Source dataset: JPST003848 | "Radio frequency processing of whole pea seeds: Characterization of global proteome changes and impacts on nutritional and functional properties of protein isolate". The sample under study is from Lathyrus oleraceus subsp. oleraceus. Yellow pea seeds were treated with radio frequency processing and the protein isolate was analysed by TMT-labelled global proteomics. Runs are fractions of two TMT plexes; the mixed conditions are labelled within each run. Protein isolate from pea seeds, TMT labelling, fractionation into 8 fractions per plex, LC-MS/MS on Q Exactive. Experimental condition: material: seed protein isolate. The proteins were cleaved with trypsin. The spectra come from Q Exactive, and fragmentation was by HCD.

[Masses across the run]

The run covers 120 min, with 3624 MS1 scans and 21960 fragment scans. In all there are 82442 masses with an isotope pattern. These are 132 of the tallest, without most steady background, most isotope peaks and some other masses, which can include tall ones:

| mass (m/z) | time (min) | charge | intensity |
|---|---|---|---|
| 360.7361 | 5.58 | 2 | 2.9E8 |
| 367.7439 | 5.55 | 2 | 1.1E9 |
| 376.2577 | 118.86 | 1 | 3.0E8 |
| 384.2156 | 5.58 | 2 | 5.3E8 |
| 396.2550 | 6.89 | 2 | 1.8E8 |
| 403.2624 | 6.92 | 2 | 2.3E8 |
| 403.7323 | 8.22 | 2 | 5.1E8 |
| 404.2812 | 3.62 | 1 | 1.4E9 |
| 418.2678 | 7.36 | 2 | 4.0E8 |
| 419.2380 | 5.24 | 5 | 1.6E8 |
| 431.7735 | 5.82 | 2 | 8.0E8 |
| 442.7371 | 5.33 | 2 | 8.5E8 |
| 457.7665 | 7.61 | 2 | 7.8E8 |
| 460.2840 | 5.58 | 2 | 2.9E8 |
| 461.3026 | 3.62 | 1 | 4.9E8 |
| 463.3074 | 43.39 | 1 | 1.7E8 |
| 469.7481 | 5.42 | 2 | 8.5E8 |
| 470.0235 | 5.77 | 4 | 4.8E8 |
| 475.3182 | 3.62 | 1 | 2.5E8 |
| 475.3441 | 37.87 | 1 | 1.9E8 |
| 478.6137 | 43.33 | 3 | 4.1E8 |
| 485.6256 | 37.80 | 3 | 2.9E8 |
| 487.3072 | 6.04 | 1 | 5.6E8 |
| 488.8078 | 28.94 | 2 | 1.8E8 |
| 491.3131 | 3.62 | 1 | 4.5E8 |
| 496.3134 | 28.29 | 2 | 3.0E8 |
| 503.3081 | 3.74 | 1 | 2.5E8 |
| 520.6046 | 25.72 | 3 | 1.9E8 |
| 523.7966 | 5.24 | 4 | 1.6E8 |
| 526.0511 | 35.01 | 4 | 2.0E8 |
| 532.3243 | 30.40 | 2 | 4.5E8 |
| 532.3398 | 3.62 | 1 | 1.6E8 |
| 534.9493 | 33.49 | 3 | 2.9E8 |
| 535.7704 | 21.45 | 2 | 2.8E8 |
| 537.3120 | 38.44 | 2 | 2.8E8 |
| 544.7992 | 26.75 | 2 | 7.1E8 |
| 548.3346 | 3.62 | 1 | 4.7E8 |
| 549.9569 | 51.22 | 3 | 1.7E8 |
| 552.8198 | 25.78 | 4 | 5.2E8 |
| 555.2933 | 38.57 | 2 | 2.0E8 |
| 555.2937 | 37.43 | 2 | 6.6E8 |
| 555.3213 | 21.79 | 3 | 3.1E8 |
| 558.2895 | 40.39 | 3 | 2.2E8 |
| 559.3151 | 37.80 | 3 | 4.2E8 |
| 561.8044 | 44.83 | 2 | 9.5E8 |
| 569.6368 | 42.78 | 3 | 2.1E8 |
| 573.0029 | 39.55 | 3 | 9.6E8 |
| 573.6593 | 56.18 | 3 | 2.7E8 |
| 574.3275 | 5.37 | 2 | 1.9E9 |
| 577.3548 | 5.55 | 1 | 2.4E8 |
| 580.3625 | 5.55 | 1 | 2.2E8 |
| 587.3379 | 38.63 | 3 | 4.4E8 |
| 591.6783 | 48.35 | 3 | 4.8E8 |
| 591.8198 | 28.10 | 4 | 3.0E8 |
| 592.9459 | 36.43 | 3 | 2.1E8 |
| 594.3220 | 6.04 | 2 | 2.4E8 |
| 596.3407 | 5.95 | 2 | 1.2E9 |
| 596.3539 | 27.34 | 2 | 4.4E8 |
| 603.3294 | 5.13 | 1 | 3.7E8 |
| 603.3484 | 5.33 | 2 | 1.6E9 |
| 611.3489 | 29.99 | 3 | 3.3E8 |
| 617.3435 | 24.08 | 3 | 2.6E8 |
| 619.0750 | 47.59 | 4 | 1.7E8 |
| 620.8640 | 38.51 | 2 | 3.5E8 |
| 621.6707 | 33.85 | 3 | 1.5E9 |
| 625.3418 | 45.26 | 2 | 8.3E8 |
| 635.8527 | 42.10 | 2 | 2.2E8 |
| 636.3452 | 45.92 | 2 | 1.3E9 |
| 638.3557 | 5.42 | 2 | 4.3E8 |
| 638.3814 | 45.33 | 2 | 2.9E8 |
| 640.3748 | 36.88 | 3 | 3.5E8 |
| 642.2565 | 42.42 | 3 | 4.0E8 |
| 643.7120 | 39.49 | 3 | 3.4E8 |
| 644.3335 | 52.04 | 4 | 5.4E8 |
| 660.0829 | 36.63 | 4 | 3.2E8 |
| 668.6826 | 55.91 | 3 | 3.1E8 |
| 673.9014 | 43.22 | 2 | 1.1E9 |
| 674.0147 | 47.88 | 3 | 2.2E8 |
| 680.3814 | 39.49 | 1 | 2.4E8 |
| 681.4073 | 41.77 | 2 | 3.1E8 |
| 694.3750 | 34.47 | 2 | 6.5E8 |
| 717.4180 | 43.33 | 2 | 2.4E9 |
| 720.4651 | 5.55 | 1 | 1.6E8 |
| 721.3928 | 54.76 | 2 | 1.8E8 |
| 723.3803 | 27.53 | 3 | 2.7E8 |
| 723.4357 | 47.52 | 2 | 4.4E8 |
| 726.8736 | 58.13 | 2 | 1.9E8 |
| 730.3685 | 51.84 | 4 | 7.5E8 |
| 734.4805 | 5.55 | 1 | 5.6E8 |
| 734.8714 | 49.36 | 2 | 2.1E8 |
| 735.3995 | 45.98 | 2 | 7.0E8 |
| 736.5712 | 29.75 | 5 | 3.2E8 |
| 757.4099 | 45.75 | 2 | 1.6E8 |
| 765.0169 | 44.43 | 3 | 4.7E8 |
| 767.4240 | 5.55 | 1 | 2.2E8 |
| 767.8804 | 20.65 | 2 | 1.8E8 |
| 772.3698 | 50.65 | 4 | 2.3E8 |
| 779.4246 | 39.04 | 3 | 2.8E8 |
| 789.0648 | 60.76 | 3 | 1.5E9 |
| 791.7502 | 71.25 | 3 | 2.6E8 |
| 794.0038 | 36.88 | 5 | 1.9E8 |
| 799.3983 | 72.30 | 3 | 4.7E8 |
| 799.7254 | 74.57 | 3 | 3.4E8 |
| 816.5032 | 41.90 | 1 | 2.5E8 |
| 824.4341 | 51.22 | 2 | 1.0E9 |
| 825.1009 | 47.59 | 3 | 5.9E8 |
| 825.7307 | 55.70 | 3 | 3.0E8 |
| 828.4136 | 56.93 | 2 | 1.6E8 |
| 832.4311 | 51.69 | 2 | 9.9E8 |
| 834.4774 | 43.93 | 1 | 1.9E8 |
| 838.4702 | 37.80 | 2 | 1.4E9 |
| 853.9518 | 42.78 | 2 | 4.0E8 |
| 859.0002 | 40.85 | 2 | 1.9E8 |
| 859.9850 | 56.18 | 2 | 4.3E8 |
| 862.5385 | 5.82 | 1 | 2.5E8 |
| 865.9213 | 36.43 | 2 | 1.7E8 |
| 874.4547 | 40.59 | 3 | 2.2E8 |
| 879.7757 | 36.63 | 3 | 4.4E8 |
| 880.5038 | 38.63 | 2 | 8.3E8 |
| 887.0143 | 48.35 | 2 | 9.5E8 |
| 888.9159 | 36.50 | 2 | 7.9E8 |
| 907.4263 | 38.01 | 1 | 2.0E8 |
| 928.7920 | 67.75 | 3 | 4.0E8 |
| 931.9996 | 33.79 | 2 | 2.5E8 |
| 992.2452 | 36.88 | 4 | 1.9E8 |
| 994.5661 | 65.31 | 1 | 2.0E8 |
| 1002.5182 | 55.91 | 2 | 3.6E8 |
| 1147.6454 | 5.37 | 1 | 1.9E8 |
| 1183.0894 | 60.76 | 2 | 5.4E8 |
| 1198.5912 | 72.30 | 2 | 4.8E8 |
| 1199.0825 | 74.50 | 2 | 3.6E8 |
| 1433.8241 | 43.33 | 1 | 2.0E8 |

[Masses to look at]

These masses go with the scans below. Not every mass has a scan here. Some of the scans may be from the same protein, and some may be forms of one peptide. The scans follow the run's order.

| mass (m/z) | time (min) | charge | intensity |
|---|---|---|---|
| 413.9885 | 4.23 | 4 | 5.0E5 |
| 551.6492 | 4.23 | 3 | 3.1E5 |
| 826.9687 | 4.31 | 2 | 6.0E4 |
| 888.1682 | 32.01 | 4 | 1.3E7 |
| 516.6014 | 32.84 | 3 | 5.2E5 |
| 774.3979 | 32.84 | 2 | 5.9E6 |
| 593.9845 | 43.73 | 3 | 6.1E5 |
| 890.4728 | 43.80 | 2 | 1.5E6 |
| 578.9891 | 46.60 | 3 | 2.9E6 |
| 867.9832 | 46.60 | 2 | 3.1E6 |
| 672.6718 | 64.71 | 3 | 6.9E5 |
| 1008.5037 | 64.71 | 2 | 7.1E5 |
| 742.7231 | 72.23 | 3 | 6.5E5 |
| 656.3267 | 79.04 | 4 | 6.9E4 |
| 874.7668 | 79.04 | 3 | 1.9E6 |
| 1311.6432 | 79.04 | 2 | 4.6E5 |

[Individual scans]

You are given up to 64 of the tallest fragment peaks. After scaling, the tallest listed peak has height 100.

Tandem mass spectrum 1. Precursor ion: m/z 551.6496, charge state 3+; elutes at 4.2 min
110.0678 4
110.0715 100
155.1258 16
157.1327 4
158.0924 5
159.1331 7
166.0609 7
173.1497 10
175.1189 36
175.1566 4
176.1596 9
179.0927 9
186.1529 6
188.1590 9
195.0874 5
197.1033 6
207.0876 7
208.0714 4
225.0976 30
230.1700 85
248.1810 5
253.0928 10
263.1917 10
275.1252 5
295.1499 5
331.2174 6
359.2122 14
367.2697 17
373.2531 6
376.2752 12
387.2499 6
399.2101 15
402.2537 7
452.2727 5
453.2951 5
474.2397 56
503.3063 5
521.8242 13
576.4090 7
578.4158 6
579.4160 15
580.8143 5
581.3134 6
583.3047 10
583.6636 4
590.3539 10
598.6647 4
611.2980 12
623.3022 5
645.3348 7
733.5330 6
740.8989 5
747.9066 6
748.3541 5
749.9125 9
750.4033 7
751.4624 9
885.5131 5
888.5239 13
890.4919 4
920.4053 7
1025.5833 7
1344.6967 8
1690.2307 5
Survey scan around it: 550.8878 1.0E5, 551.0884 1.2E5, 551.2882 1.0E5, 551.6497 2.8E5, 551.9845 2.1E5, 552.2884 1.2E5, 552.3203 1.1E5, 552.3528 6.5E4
Match: [TMT6plex]-EDHHGDK[TMT6plex]K[TMT6plex]
P(correct): 99%
From: Dehydrin DHN1 (DHN1, P28639)
Matched peaks:
y1: 376.28
y2: 733.53
y2 2+: 367.27
y4 2+: 453.30
y5 2+: 521.82
y6 2+: 590.35
b1: 359.21
b2: 474.24
b3: 611.30
b4: 748.35
b6: 920.41
a1: 331.22
a3: 583.30
Imm-H: 110.07
tag ion: 230.17

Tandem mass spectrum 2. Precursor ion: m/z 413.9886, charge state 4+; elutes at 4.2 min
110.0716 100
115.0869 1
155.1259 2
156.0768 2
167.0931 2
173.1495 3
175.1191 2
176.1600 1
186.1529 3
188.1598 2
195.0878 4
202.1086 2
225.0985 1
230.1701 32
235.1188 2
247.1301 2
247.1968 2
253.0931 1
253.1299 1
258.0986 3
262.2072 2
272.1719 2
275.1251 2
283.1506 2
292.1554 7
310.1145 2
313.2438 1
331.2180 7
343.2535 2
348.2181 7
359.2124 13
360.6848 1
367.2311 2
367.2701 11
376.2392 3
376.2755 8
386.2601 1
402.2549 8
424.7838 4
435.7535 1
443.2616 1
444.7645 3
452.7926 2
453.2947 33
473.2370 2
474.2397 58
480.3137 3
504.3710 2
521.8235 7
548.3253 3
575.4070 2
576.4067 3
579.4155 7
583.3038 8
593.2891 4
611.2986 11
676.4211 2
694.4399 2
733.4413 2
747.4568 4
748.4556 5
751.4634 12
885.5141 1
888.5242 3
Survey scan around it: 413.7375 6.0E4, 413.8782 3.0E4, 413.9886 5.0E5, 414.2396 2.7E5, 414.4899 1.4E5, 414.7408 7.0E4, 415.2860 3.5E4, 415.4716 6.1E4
Same neutral mass as scan 1, at another charge and at about the same time. Recurring here: scan 1's b1, b2, b3, y1, y2 2+, y4 2+ and y5 2+.
Match: [TMT6plex]-EDHHGDK[TMT6plex]K[TMT6plex]
P(correct): 99%
From: Dehydrin DHN1 (DHN1, P28639)
Matched peaks:
y1: 376.28
y2 2+: 367.27
y3 2+: 424.78
y4 2+: 453.29
y5 2+: 521.82
y5 3+: 348.22
b1: 359.21
b2: 474.24
b3: 611.30
b3-H2O: 593.29
a1: 331.22
a3: 583.30
int HG-CO: 167.09
int HG: 195.09
int DH-CO: 225.10
int HH-CO: 247.13
int DH: 253.09
int HH: 275.13
int HGD: 310.11
Imm-H: 110.07
tag ion: 230.17

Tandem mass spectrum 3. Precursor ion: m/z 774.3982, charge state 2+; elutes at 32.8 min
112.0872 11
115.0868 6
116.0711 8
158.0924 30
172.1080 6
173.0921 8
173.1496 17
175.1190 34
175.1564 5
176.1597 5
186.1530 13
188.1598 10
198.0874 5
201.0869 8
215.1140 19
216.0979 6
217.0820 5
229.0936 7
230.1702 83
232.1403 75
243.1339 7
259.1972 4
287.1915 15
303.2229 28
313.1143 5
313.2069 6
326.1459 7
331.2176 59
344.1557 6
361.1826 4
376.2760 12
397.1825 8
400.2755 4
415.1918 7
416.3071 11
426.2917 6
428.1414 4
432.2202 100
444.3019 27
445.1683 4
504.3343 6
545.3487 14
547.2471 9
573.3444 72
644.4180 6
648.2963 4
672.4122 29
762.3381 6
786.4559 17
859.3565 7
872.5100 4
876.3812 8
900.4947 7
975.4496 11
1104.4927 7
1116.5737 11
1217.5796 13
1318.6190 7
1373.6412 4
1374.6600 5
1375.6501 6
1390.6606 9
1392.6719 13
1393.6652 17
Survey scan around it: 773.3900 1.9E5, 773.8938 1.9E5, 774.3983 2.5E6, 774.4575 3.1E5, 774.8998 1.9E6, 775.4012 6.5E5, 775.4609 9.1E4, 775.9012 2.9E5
Match: [TMT6plex]-TIEVNNTDAEGR
P(correct): 99%
From: Cytosol aminopeptidase domain-containing protein (KIW84_040262, A0A9D4X719)
Matched peaks:
y1: 175.12
y2: 232.14
y3: 361.18
y4: 432.22
y5: 547.25
y6: 648.30
y7: 762.34
y8: 876.38
y9: 975.45
y10: 1104.49
y11: 1217.58
b1: 331.22
b2: 444.30
b3: 573.34
b4: 672.41
b5: 786.46
b6: 900.49
b8: 1116.57
y1-NH3: 158.09
y2-NH3: 215.11
y3-NH3: 344.16
y4-NH3: 415.19
y8-NH3: 859.36
b2-H2O: 426.29
a1: 303.22
a2: 416.31
a3: 545.35
a4: 644.42
a6: 872.51
int AE-CO: 173.09
int NT-H2O: 198.09
int AE: 201.09
int NT: 216.10
int TD: 217.08
int NN: 229.09
int IE: 243.13
int NNTD: 445.17
Imm-R-NH3: 112.09
tag ion: 230.17

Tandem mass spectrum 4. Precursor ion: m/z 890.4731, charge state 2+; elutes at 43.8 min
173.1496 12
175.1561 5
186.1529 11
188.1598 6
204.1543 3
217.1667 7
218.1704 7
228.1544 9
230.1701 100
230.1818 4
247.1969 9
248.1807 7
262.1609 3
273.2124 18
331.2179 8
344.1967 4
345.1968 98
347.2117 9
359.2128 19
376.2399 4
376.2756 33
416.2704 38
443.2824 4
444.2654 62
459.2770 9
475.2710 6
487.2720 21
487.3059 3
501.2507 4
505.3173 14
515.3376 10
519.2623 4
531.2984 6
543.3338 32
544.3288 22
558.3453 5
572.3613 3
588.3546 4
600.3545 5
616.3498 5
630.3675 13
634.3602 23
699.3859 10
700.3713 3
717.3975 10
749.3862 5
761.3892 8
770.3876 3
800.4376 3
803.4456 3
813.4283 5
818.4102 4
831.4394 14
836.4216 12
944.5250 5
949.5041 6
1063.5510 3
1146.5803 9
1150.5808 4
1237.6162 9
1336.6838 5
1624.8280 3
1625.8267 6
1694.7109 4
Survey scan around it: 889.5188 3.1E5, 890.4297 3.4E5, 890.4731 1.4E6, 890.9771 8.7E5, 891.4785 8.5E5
Match: [TMT6plex]-DVVSSNLSDEEK[TMT6plex]
P(correct): 99%
From: Galactokinase (KIW84_040829, A0A9D5AQB7)
Matched peaks:
y1: 376.28
y2: 505.32
y3: 634.36
y4: 749.39
y5: 836.42
y6: 949.50
y7: 1063.55
y8: 1150.58
y9: 1237.62
y10: 1336.68
b1: 345.20
b2: 444.27
b3: 543.33
b4: 630.37
b5: 717.40
b6: 831.44
b7: 944.53
b9: 1146.58
y2-H2O: 487.31
y3-H2O: 616.35
y5-H2O: 818.41
b5-H2O: 699.39
b6-H2O: 813.43
a2: 416.27
a3: 515.34
a6: 803.45
tag ion: 230.17

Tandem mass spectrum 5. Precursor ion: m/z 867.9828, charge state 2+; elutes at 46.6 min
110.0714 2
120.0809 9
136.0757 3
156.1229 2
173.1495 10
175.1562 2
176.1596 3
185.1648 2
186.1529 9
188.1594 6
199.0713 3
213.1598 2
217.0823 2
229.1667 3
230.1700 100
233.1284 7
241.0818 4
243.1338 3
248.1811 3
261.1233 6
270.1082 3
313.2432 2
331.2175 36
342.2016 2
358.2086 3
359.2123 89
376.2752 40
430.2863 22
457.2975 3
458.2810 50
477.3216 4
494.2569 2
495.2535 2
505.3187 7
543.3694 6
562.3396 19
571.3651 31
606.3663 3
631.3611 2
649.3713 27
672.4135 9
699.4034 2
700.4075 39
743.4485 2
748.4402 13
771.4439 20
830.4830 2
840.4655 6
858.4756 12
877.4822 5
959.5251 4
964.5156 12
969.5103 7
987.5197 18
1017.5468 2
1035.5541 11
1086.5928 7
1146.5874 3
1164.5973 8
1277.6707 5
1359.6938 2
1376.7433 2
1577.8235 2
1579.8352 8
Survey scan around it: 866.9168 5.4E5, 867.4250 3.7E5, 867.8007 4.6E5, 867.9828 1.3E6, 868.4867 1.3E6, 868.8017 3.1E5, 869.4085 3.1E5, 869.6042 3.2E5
Match: [TMT6plex]-EVLEASEVSGEK[TMT6plex]
P(correct): 99%
From: Cytosol aminopeptidase domain-containing protein (KIW84_040262, A0A9D4X719)
Matched peaks:
y1: 376.28
y2: 505.32
y3: 562.34
y4: 649.37
y5: 748.44
y6: 877.48
y7: 964.52
y8: 1035.55
y9: 1164.60
y10: 1277.67
y11: 1376.74
b1: 359.21
b2: 458.28
b3: 571.37
b4: 700.41
b5: 771.44
b6: 858.48
b7: 987.52
b8: 1086.59
b11: 1359.69
y4-H2O: 631.36
y8-H2O: 1017.55
y9-H2O: 1146.59
b6-H2O: 840.47
b7-H2O: 969.51
a1: 331.22
a2: 430.29
a3: 543.37
a4: 672.41
a5: 743.45
a6: 830.48
a7: 959.53
int VL-CO: 185.16
int SE-H2O: 199.07
int VL: 213.16
int SE: 217.08
int LE: 243.13
int VLE: 342.20
tag ion: 230.17

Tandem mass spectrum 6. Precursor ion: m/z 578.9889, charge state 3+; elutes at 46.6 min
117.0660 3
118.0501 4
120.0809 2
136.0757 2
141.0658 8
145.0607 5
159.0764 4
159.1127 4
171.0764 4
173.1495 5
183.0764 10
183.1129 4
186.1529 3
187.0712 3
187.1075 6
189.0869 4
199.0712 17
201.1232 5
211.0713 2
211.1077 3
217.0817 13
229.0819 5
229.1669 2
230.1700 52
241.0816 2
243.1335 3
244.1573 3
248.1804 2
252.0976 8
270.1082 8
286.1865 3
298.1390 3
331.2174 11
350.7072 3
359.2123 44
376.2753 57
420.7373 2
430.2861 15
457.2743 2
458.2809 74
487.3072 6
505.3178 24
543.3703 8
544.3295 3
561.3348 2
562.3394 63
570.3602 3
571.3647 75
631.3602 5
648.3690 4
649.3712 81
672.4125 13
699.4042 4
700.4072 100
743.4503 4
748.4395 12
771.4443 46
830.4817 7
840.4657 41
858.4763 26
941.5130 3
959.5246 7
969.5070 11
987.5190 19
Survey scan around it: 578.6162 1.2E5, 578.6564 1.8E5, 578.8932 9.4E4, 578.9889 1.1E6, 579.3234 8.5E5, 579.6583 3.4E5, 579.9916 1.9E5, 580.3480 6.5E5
The same neutral mass as scan 5, at another charge and at about the same time. The peaks in common include that scan's b5, b6, b7, y1, y2, y3, y4 and y5.
Match: [TMT6plex]-EVLEASEVSGEK[TMT6plex]
P(correct): 99%
From: Cytosol aminopeptidase domain-containing protein (KIW84_040262, A0A9D4X719)
Matched peaks:
y1: 376.28
y2: 505.32
y3: 562.34
y4: 649.37
y5: 748.44
b1: 359.21
b2: 458.28
b3: 571.36
b4: 700.41
b5: 771.44
b6: 858.48
b7: 987.52
y2-H2O: 487.31
y2-H2O 2+: 244.16
y3-H2O: 544.33
y4-H2O: 631.36
b6-H2O: 840.47
b7-H2O: 969.51
a1: 331.22
a2: 430.29
a3: 543.37
a4: 672.41
a5: 743.45
a6: 830.48
a7: 959.52
int SG-CO: 117.07
int AS-H2O: 141.07
int SG: 145.06
int AS: 159.08
int VS-CO: 159.11
int GE: 187.07
int VS: 187.11
int SE-CO: 189.09
int SE-H2O: 199.07
int SE: 217.08
int LE: 243.13
tag ion: 230.17

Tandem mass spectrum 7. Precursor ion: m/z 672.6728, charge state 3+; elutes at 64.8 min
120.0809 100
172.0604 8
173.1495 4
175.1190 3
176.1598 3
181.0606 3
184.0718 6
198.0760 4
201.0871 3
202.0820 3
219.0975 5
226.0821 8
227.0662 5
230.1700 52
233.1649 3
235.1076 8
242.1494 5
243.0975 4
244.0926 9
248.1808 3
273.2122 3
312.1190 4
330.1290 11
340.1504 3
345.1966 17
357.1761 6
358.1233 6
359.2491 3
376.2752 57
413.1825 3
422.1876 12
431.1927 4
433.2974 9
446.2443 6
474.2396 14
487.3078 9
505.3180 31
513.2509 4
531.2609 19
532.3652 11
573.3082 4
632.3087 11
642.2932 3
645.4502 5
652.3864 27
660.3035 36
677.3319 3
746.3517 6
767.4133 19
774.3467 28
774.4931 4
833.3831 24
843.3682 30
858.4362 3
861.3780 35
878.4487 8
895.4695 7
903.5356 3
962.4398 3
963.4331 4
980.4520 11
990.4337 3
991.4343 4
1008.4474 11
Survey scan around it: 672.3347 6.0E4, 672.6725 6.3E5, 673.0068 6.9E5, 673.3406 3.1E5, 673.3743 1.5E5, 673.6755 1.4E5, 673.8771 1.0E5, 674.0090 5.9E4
Match: [TMT6plex]-DEGENSFLQDFEK[TMT6plex]
P(correct): 99%
From: Soyasapogenol B glucuronide galactosyltransferase (KIW84_034061, A0A9D4Y1Q5)
Matched peaks:
y1: 376.28
y2: 505.32
y3: 652.39
y4: 767.41
y5: 895.47
b1: 345.20
b2: 474.24
b3: 531.26
b4: 660.30
b5: 774.35
b6: 861.38
b7: 1008.45
y1-NH3: 359.25
y2-H2O: 487.31
y5-NH3: 878.45
b3-H2O: 513.25
b4-H2O: 642.29
b6-H2O: 843.37
b7-H2O: 990.43
a2: 446.24
a4: 632.31
a5: 746.35
a6: 833.38
a7: 980.45
int NS-H2O: 184.07
int NS: 202.08
int EN-H2O: 226.08
int SF: 235.11
int LQ: 242.15
int EN: 244.09
int LQD: 357.18
Imm-F: 120.08
tag ion: 230.17

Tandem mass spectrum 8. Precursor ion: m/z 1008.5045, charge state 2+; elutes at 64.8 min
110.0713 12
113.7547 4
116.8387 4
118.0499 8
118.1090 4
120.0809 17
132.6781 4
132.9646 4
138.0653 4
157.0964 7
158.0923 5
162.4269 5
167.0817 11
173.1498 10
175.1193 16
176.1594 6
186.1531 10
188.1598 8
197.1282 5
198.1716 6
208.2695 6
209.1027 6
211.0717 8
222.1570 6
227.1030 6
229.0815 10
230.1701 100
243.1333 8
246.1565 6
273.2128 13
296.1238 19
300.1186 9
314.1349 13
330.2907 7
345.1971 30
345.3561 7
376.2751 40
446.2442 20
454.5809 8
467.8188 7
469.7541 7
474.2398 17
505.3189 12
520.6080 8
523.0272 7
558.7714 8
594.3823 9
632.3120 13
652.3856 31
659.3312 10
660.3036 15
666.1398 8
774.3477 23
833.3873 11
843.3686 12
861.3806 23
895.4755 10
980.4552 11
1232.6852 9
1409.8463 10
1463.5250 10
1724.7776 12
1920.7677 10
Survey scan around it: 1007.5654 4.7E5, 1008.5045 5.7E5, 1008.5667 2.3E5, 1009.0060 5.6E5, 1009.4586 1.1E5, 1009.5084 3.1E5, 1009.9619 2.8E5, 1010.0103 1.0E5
Same neutral mass as scan 7, in a different charge state and at about the same time. The peaks in common include scan 7's b2, b4, b5, b6, y1, y2, y3 and y5.
Match: [TMT6plex]-DEGENSFLQDFEK[TMT6plex]
P(correct): 99%
From: Soyasapogenol B glucuronide galactosyltransferase (KIW84_034061, A0A9D4Y1Q5)
Matched peaks:
y1: 376.28
y2: 505.32
y3: 652.39
y5: 895.48
b1: 345.20
b2: 474.24
b4: 660.30
b5: 774.35
b6: 861.38
b6-H2O: 843.37
a2: 446.24
a4: 632.31
a6: 833.39
Imm-F: 120.08
tag ion: 230.17

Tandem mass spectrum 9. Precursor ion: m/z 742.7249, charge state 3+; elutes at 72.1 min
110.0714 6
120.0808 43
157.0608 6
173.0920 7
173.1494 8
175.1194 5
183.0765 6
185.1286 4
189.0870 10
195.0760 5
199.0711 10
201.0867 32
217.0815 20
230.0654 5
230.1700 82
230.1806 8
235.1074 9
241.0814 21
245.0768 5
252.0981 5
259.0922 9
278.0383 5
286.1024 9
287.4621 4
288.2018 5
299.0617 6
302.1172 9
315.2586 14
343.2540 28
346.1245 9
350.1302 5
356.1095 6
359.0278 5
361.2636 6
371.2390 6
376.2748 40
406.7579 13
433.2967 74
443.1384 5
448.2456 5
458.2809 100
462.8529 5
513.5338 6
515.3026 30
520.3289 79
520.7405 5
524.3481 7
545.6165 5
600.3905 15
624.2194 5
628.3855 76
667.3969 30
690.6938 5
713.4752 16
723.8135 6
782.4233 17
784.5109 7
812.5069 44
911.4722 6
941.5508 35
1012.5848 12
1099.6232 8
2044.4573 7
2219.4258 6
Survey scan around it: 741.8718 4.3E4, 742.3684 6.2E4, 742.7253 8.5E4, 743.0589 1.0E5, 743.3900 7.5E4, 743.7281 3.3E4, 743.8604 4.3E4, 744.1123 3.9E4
Match: [TMT6plex]-LN[Deamidated]GLLAEASSEEDFSGK[TMT6plex]
P(correct): 99%
From: Cytosol aminopeptidase domain-containing protein (KIW84_040262, A0A9D4X719)
Matched peaks:
y1: 376.27
y2: 433.30
y3: 520.33
y4: 667.40
y5: 782.42
y6: 911.47
b1: 343.25
b2: 458.28
b3: 515.30
b4: 628.39
b6: 812.51
b7: 941.55
b8: 1012.58
b9: 1099.62
a1: 315.26
a4: 600.39
a6: 784.51
int AE-CO: 173.09
int AE-H2O: 183.08
int LA: 185.13
int SE-CO: 189.09
int SE-H2O: 199.07
int AE: 201.09
int SE: 217.08
int FS: 235.11
int EE-H2O: 241.08
int ED: 245.08
int EE: 259.09
int SEE: 346.12
Imm-F: 120.08
tag ion: 230.17

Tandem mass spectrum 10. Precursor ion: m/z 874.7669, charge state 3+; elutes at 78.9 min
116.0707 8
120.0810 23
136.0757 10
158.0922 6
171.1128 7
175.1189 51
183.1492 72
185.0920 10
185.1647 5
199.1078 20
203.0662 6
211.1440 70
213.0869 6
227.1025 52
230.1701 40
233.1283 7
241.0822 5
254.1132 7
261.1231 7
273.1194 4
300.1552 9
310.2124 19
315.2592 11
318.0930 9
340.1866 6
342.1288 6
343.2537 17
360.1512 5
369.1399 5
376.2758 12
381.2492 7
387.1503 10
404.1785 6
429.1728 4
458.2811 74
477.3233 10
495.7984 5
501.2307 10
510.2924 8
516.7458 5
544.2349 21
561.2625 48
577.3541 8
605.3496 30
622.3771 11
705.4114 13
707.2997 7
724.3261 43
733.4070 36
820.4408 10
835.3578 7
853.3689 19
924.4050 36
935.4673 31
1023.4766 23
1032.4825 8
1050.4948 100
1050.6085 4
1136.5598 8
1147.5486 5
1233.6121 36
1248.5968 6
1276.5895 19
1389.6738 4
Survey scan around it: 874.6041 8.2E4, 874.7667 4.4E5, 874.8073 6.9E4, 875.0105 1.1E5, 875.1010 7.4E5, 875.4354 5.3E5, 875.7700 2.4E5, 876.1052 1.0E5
Match: [TMT6plex]-LDFQSDDPELPLVAEYPSSDR
P(correct): 99%
From: Protein transport protein Sec31B (KIW84_075147, A0A9D4ZXQ5)
Matched peaks:
y1: 175.12
y5: 561.26
y6: 724.33
y7: 853.37
y8: 924.41
y9: 1023.48
y10: 1136.56
y11: 1233.61
b1: 343.25
b2: 458.28
b3: 605.35
b4: 733.41
b5: 820.44
b6: 935.47
b7: 1050.49
b8: 1147.55
b9: 1276.59
b10: 1389.67
y1-NH3: 158.09
y2-NH3: 273.12
y3-NH3: 360.15
y5-NH3: 544.23
y6-NH3: 707.30
y7-H2O: 835.36
b7-H2O: 1032.48
a1: 315.26
a3: 577.35
a4: 705.41
a9: 1248.60
int VA: 171.11
int LP-CO: 183.15
int PS: 185.09
int PE-CO: 199.11
int SD: 203.07
int LP: 211.14
int DP: 213.09
int PE: 227.10
int YP-CO: 233.13
int YP: 261.12
int VAE: 300.16
int PLV: 310.21
int SDD: 318.09
int PEL: 340.19
int DPE: 342.13
int PLVA: 381.25
int PSSD: 387.15
int PLVAE: 510.29
Imm-F: 120.08
Imm-Y: 136.08
tag ion: 230.17

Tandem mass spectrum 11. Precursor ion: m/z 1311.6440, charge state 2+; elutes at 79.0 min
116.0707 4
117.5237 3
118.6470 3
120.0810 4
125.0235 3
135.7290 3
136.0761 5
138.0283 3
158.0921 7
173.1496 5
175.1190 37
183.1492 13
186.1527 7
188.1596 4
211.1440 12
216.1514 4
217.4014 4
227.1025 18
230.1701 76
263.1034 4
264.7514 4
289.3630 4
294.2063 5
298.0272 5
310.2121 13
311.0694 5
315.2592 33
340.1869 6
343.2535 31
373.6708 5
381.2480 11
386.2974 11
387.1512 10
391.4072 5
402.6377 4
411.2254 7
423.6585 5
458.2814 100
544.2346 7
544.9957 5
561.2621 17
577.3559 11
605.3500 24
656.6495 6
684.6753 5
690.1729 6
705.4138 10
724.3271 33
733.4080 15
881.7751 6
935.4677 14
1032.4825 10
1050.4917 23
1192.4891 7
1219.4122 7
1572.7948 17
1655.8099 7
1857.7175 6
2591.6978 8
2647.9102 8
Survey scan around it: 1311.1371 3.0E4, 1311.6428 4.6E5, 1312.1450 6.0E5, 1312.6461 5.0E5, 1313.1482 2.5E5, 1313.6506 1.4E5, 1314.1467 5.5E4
The same neutral mass as scan 10, in a different charge state and at about the same time. Recurring here: scan 10's b2, b3, b4, b6, b7, y1, y5 and y6.
Match: [TMT6plex]-LDFQSDDPELPLVAEYPSSDR
P(correct): 90%
From: Protein transport protein Sec31B (KIW84_075147, A0A9D4ZXQ5)
Matched peaks:
y1: 175.12
y5: 561.26
y6: 724.33
y14: 1572.79
b1: 343.25
b2: 458.28
b3: 605.35
b4: 733.41
b6: 935.47
b7: 1050.49
y1-NH3: 158.09
y5-NH3: 544.23
b7-H2O: 1032.48
a1: 315.26
a3: 577.36
a4: 705.41
int LP-CO: 183.15
int LP: 211.14
int PE: 227.10
int DF: 263.10
int PLV: 310.21
int PEL: 340.19
int PLVA: 381.25
int PSSD: 387.15
Imm-F: 120.08
Imm-Y: 136.08
tag ion: 230.17

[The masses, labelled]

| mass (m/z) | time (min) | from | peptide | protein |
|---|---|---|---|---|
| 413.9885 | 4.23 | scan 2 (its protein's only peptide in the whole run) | [TMT6plex]-EDHHGDK[TMT6plex]K[TMT6plex] | DHN1 (rests on one peptide) |
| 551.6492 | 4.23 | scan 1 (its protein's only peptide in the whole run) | [TMT6plex]-EDHHGDK[TMT6plex]K[TMT6plex] | DHN1 (rests on one peptide) |
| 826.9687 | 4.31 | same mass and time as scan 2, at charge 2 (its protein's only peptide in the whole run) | [TMT6plex]-EDHHGDK[TMT6plex]K[TMT6plex] | DHN1 (rests on one peptide) |
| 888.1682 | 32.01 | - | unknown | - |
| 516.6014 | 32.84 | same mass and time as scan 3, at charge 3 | [TMT6plex]-TIEVNNTDAEGR | Cytosol aminopeptidase domain-containing protein (A0A9D4X719) |
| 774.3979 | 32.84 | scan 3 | [TMT6plex]-TIEVNNTDAEGR | Cytosol aminopeptidase domain-containing protein (A0A9D4X719) |
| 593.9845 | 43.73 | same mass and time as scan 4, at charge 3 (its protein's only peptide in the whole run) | [TMT6plex]-DVVSSNLSDEEK[TMT6plex] | Galactokinase (A0A9D5AQB7) (rests on one peptide) |
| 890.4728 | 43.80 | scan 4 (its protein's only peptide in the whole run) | [TMT6plex]-DVVSSNLSDEEK[TMT6plex] | Galactokinase (A0A9D5AQB7) (rests on one peptide) |
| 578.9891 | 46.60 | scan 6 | [TMT6plex]-EVLEASEVSGEK[TMT6plex] | Cytosol aminopeptidase domain-containing protein (A0A9D4X719) |
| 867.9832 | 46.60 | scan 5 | [TMT6plex]-EVLEASEVSGEK[TMT6plex] | Cytosol aminopeptidase domain-containing protein (A0A9D4X719) |
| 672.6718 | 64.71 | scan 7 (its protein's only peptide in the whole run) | [TMT6plex]-DEGENSFLQDFEK[TMT6plex] | Soyasapogenol B glucuronide galactosyltransferase (A0A9D4Y1Q5) (rests on one peptide) |
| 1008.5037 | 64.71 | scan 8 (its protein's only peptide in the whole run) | [TMT6plex]-DEGENSFLQDFEK[TMT6plex] | Soyasapogenol B glucuronide galactosyltransferase (A0A9D4Y1Q5) (rests on one peptide) |
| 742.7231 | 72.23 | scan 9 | [TMT6plex]-LN[Deamidated]GLLAEASSEEDFSGK[TMT6plex] | Cytosol aminopeptidase domain-containing protein (A0A9D4X719) |
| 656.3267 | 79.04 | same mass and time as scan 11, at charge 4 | [TMT6plex]-LDFQSDDPELPLVAEYPSSDR | Protein transport protein Sec31B (A0A9D4ZXQ5) |
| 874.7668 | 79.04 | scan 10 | [TMT6plex]-LDFQSDDPELPLVAEYPSSDR | Protein transport protein Sec31B (A0A9D4ZXQ5) |
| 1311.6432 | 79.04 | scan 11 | [TMT6plex]-LDFQSDDPELPLVAEYPSSDR | Protein transport protein Sec31B (A0A9D4ZXQ5) |

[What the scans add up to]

- Scans 3, 5, 6 and 9: 3 peptides of Cytosol aminopeptidase domain-containing protein (KIW84_040262, A0A9D4X719). These scans cover residues 117-133, 421-432 and 481-492 of its 574 residues.